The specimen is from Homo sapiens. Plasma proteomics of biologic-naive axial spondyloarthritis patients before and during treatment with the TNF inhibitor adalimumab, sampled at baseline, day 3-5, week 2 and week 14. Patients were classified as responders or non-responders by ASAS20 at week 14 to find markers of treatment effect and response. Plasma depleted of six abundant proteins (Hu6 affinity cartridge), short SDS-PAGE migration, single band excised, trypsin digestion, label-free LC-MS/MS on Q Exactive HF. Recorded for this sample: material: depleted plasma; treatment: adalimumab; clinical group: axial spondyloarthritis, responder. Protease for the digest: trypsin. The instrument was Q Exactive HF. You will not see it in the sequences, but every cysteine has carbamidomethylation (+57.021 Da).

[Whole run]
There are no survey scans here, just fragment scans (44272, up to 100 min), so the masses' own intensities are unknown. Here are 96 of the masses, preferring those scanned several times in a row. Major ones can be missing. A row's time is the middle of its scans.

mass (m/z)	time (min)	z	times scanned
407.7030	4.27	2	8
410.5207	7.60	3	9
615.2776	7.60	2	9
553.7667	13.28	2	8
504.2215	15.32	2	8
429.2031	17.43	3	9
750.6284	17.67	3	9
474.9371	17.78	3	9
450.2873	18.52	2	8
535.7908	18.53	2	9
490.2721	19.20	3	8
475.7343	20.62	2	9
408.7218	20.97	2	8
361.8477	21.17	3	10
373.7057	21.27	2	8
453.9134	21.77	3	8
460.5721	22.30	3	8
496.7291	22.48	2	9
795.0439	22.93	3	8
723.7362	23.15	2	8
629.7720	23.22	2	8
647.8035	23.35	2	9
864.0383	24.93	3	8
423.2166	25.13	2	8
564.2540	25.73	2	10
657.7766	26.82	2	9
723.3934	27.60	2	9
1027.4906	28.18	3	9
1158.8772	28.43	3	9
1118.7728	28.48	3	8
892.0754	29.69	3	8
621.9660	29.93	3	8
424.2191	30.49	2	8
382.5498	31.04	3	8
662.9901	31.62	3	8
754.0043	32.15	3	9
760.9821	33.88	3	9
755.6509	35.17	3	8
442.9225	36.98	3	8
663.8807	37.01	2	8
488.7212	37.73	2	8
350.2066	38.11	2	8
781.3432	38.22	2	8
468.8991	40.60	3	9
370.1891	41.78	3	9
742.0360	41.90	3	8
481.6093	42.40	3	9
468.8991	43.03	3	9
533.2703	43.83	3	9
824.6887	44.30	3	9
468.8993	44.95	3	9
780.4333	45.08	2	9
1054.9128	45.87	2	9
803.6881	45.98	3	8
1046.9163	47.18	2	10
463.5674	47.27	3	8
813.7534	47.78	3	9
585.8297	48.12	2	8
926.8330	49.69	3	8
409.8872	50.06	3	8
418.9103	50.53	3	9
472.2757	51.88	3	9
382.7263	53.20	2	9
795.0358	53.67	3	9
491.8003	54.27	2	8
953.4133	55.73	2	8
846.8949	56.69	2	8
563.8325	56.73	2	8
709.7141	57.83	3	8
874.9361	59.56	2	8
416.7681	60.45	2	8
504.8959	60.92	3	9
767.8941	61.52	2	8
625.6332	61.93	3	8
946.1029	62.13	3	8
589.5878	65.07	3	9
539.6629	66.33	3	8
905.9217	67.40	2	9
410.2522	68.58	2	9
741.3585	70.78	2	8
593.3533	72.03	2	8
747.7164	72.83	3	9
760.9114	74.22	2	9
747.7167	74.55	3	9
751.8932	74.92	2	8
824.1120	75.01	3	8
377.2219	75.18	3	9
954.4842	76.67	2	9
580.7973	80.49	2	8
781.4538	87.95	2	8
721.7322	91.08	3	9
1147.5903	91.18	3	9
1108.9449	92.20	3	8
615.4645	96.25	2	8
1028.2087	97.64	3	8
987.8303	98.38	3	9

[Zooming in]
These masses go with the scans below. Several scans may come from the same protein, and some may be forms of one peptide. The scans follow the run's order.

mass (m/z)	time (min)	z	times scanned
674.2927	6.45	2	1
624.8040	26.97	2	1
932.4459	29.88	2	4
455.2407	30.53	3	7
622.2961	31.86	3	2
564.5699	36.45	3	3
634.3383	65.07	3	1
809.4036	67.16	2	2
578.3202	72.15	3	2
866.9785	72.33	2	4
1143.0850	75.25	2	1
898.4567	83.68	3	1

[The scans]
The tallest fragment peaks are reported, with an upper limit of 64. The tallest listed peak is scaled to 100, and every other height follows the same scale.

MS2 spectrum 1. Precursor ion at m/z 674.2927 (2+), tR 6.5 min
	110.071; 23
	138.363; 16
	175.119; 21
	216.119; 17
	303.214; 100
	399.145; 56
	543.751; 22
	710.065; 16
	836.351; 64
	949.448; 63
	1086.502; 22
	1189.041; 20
Peak labels: 303.214 y2, 836.351 y6, 949.448 y7, 399.145 b3, 110.071 imm H, 543.751 y8^2, 1086.502 y8, 175.119 y1
Best match: TCHIQ(+0.98)ECDKR
ID confidence: fairly high
Alternatives: none
From: Thrombospondin-1 (THBS1, P07996)

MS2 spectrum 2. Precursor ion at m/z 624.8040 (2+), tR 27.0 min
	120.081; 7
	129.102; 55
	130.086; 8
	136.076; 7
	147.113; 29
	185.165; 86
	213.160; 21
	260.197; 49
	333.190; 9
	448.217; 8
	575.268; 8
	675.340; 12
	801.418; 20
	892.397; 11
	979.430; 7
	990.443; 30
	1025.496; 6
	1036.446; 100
Peak labels: 1036.446 y10, 185.165 a2, 213.160 b2, 675.340 y6, 892.397 y8, 333.190 y3, 575.268 y11^2, 448.217 y4, 979.430 y9
Best match: VIGSGCNLDSAR
ID confidence: high
Alternatives: none
From: L-lactate dehydrogenase A-like 6A (LDHAL6A, Q6ZMR3) (or a close relative)

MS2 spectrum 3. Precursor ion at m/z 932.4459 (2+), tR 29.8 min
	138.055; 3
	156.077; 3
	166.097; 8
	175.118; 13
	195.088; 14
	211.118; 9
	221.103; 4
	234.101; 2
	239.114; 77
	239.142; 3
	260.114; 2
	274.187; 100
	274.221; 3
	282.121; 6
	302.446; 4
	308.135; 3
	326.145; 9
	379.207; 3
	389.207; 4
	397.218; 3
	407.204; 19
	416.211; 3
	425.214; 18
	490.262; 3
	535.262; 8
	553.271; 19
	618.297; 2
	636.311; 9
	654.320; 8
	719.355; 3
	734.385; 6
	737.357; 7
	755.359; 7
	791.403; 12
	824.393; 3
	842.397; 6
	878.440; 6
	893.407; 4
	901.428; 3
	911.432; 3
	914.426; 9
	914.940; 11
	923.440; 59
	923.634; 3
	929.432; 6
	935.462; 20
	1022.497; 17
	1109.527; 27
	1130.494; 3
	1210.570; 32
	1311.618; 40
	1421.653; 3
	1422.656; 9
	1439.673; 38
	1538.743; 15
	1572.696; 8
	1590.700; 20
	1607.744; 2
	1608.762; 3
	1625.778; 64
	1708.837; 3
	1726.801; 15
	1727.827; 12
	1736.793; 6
Peak labels: 274.187 y2, 239.114 b2, 1625.778 y16, 923.440 p-18^2, 1311.618 y13, 1439.673 y14, 1210.570 y12, 1109.527 y11, 1590.700 b16, 935.462 y9, 553.271 b5, 407.204 b4-18, 425.214 b4, 1022.497 y10, 1538.743 y15, 175.118 y1, 791.403 y7, 326.145 b3, 636.311 b6-18, 211.118 a2, 1422.656 y14-17, 1572.696 b16-18, 535.262 b5-18, 654.320 b6, 737.357 b7-18, 755.359 b7, 842.397 b8, 878.440 y8, 929.432 b9, 734.385 y6, 221.103 b2-18, 1608.762 y16-17, 490.262 y4, 308.135 b3-18, 824.393 b8-18, 416.211 int TSVQ, 1421.653 y14-18, 397.218 a4
Best match: HTSVQTTSSGSGPFTDVR
ID confidence: high
Alternatives: none
From: Fibronectin (FN1, P02751)

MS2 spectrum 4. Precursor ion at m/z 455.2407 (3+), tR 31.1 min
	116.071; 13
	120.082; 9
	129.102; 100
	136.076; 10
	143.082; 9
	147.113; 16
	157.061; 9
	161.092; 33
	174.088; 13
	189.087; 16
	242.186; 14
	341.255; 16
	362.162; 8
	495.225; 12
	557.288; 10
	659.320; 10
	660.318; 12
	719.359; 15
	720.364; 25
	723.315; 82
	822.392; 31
Peak labels: 129.102 y1-18, 723.315 y6, 822.392 y7, 147.113 y1, 341.255 int VIK, 174.088 a2, 495.225 y4, 659.320 y6-64, 362.162 y6^2
Best match: NSVIKVPMM(+15.99)NSK
ID confidence: fairly high
Alternatives: none
From: Plasma protease C1 inhibitor (SERPING1, P05155)

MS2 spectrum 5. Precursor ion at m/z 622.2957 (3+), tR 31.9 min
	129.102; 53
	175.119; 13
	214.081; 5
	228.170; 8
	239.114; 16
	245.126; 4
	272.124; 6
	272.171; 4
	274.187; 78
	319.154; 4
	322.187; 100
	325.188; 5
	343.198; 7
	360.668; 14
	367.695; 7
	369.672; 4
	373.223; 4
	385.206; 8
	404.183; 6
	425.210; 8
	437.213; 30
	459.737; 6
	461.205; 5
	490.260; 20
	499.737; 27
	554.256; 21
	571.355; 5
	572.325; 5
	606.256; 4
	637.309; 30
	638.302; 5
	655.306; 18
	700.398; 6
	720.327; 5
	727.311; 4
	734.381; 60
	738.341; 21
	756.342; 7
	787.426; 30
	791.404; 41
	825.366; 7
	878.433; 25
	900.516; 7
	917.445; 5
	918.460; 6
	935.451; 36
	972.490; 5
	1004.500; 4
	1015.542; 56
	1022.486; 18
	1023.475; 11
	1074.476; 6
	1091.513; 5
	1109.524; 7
Compared with scan 3, the neutral mass is about 0.99 Da heavier. Shared peaks include scan 3's y2, y4, y6, y7, y8, y9, y10 and y11. Shifted by that mass: scan 3's b5 to 554.256, b6 to 655.306, b7 to 756.342.
Peak labels: 274.187 y2, 734.381 y6, 791.404 y7, 935.451 y9, 878.433 y8, 554.256 b5, 738.341 b7-18, 490.260 y4, 1022.486 y10, 655.306 b6, 239.114 b2, 175.119 y1, 425.210 b4, 367.695 y6^2, 825.366 b8-18, 1109.524 y11, 756.342 b7, 1074.476 b11, 461.205 int PFTD, 1091.513 y11-18, 917.445 y9-18, 369.672 b7-18^2, 606.256 b13-17^2, 319.154 b6-18^2, 245.126 int PF
Best match: HTSVQ(+0.98)TTSSGSGPFTDVR
ID confidence: high
Alternatives: none
From: Fibronectin (FN1, P02751)

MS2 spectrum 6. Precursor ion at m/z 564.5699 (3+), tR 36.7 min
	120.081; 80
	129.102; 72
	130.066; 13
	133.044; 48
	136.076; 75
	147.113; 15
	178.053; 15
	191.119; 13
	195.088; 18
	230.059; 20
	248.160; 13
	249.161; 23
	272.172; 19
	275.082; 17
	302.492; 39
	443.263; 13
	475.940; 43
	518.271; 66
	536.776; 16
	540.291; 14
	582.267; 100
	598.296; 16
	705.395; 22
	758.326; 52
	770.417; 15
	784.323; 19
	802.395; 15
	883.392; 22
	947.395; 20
Peak labels: 582.267 y4, 136.076 imm Y, 518.271 y4-64, 133.044 a1, 883.392 y7-64, 947.395 y7, 784.323 y6, 275.082 b2
Best match: CNYLGHYSDPM(+15.99)YR
ID confidence: low
Alternatives: none
From: Thrombospondin-1 (THBS1, P07996), if the peptide is right

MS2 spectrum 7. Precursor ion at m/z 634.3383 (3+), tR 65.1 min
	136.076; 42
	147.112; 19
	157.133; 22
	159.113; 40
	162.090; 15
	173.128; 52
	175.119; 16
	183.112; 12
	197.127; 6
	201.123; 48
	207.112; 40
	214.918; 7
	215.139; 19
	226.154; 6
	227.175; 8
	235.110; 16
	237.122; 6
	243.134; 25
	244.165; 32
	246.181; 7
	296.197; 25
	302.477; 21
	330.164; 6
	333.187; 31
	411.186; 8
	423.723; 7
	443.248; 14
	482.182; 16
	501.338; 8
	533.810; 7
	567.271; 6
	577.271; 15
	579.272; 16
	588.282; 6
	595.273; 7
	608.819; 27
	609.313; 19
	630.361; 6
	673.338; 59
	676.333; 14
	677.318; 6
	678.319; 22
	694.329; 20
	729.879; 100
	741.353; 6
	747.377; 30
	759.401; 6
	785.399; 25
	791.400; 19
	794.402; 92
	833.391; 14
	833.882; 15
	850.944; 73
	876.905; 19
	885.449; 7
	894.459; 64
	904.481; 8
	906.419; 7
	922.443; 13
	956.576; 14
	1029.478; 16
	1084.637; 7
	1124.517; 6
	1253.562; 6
Peak labels: 729.879 y12^2, 794.402 y13^2, 850.944 y14^2, 894.459 y15^2, 673.338 y11^2, 173.128 a2, 201.123 b2, 333.187 y3, 608.819 y10^2, 243.134 int LE, 296.197 b3-18, 785.399 y13-18^2, 215.139 int LE-28, 175.119 y1, 443.248 b4, 183.112 b2-18, 885.449 y15-18^2, 423.723 y7^2, 330.164 int SLE
Best match: LSLEIEQLELQ(+0.98)RDSAR
ID confidence: fairly high
Alternatives: LSLEIEQ(+0.98)LELQRDSAR [very low]
These differ only in where the modification sits.
From: C4b-binding protein alpha chain (C4BPA, P04003)

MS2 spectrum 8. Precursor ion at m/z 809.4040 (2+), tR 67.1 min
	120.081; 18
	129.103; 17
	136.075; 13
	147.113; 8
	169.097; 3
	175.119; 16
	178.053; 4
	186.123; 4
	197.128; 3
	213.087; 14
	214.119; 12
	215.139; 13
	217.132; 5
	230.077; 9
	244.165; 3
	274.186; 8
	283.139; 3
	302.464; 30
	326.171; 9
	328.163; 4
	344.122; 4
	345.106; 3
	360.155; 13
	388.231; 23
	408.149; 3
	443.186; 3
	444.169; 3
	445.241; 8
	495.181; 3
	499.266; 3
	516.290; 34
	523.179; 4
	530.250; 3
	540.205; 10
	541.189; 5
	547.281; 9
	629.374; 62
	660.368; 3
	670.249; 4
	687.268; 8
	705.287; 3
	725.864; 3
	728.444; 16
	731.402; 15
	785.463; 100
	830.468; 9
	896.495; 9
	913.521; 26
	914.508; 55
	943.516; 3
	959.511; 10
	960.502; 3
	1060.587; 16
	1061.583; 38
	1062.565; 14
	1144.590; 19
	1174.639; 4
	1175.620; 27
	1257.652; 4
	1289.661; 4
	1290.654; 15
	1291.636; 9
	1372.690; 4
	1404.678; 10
Peak labels: 785.463 y7, 629.374 y5, 516.290 y4, 1175.620 y10, 913.521 y8, 388.231 y3, 120.081 imm F, 175.119 y1, 728.444 y6, 1060.587 y9, 1290.654 y11, 214.119 b3, 540.205 b6-18, 1404.678 y12, 896.495 y8-17, 230.077 int ND, 687.268 b7-18, 274.186 y2, 541.189 b6-17, 186.123 a3, 328.163 b4, 499.266 y4-17, 345.106 int NDN(+0.98), 705.287 b7, 443.186 b5
Best match: GGVNDN(+0.98)FQGVLQNVR
ID confidence: fairly high
Alternatives: none
From: Thrombospondin-1 (THBS1, P07996)

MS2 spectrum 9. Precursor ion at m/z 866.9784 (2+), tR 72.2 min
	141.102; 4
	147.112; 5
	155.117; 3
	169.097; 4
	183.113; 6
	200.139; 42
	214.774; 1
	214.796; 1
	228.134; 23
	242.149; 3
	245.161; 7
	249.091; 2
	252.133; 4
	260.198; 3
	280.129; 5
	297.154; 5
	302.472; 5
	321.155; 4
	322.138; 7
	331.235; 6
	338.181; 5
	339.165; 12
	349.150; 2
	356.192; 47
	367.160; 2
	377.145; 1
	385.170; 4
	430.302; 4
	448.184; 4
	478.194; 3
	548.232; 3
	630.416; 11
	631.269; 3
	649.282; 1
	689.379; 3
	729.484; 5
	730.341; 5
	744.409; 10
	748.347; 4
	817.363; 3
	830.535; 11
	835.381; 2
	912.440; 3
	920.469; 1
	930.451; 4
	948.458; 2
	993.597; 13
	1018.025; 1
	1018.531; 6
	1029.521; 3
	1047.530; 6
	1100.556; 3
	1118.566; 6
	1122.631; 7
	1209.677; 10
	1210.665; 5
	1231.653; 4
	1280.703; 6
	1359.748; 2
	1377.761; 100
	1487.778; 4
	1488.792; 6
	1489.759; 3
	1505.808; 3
Peak labels: 1377.761 y13, 356.192 b3, 200.139 a2, 228.134 b2, 993.597 y9, 339.165 b3-17, 630.416 y6, 830.535 y8, 1209.677 y11, 744.409 y14-18^2, 1122.631 y10, 1488.792 y14-17, 1280.703 y12, 331.235 y3, 297.154 int QPA, 338.181 b3-18, 729.484 y7, 147.112 y1, 430.302 y4, 385.170 int PASE, 169.097 int PA, 141.102 int PA-28, 689.379 y13^2, 1505.808 y14, 548.232 int PASEY, 242.149 int LQ, 260.198 y2, 1359.748 y13-18, 649.282 int PASEYT
Best match: NLQPASEYTVSLVAIK
ID confidence: high
Alternatives: none
From: Fibronectin (FN1, P02751)

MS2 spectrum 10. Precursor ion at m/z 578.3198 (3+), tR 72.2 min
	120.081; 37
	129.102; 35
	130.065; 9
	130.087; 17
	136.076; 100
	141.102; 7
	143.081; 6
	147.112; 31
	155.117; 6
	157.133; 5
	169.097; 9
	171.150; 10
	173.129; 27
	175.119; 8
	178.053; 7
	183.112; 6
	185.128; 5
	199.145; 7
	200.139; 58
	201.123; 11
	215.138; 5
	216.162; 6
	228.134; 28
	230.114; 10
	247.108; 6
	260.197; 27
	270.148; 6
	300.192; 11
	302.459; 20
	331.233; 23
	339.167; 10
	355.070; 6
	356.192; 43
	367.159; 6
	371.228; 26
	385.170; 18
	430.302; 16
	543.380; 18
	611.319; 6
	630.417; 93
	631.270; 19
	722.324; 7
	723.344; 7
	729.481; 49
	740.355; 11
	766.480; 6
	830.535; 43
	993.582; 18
Same neutral mass as scan 9, in a different charge state and at about the same time. The peaks in common include scan 9's y1, y2, y3, y4, y6, y7, y8 and y9.
Peak labels: 136.076 imm Y, 630.417 y6, 200.139 a2, 729.481 y7, 830.535 y8, 356.192 b3, 129.102 y1-18, 147.112 y1, 228.134 b2, 260.197 y2, 173.129 int TV-28, 371.228 int SLVA, 331.233 y3, 993.582 y9, 385.170 int PASE, 543.380 y5, 130.087 y1-17, 430.302 y4, 300.192 int VSL, 201.123 int TV, 740.355 b7, 339.167 b3-17, 169.097 int PA, 141.102 int PA-28, 183.112 int TV-18, 611.319 b6, 185.128 int AI, 157.133 int AI-28
Best match: NLQPASEYTVSLVAIK
ID confidence: high
Alternatives: none
From: Fibronectin (FN1, P02751)

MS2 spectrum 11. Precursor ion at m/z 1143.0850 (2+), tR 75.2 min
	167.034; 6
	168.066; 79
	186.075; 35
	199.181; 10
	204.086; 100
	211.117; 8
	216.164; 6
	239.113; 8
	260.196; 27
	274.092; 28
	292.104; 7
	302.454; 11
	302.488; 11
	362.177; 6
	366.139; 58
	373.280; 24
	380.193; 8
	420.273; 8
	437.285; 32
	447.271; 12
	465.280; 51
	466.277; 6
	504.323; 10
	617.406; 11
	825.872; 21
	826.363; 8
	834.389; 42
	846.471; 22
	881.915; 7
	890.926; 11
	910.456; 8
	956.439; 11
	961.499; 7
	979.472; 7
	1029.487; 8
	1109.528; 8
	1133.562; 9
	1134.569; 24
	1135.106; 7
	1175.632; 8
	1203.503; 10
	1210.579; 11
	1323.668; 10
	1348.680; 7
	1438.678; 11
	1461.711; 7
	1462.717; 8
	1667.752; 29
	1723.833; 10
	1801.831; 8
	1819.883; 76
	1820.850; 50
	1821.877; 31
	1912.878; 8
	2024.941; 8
Peak labels: no assignments
Best match: unknown

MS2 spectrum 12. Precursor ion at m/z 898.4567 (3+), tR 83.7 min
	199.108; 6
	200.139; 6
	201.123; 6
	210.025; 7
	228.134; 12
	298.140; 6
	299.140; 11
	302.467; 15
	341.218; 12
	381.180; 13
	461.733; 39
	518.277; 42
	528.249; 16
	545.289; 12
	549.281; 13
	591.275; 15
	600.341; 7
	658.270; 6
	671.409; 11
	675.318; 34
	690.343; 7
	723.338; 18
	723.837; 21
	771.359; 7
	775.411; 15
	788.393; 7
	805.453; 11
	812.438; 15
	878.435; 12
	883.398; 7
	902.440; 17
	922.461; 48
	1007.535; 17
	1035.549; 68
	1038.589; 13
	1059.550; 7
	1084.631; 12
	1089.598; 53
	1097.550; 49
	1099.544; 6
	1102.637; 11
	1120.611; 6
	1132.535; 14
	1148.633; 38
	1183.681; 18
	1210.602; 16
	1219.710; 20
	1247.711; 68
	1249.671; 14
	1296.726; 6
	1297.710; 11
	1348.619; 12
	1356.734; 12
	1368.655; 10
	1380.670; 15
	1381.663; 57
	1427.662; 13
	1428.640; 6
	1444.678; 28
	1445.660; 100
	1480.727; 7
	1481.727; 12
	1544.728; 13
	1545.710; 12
Peak labels: no assignments
Best match: no confident match

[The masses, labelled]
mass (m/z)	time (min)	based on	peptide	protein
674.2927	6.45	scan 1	TCHIQ(+0.98)ECDKR	THBS1
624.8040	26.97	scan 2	VIGSGCNLDSAR	LDHAL6A (or a close relative)
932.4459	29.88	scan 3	HTSVQTTSSGSGPFTDVR	FN1
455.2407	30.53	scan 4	NSVIKVPMM(+15.99)NSK	SERPING1
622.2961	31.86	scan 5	HTSVQ(+0.98)TTSSGSGPFTDVR	FN1
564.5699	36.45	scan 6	CNYLGHYSDPM(+15.99)YR (only a guess)	THBS1, if the peptide is right
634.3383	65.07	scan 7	LSLEIEQLELQ(+0.98)RDSAR (site uncertain)	C4BPA
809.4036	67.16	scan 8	GGVNDN(+0.98)FQGVLQNVR	THBS1
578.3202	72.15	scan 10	NLQPASEYTVSLVAIK	FN1
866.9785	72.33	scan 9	NLQPASEYTVSLVAIK	FN1
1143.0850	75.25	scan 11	unknown	-
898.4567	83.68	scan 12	unknown	-

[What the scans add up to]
- Scans 1 and 8: 2 peptides of Thrombospondin-1 (THBS1, P07996). These scans cover residues 202-216 and 422-431 of its 1170 residues. Scan 6 may belong here too.
- Scans 3, 5, 9 and 10: 2 peptides of Fibronectin (FN1, P02751). These scans cover residues 273-290 and 1055-1070 of its 2477 residues.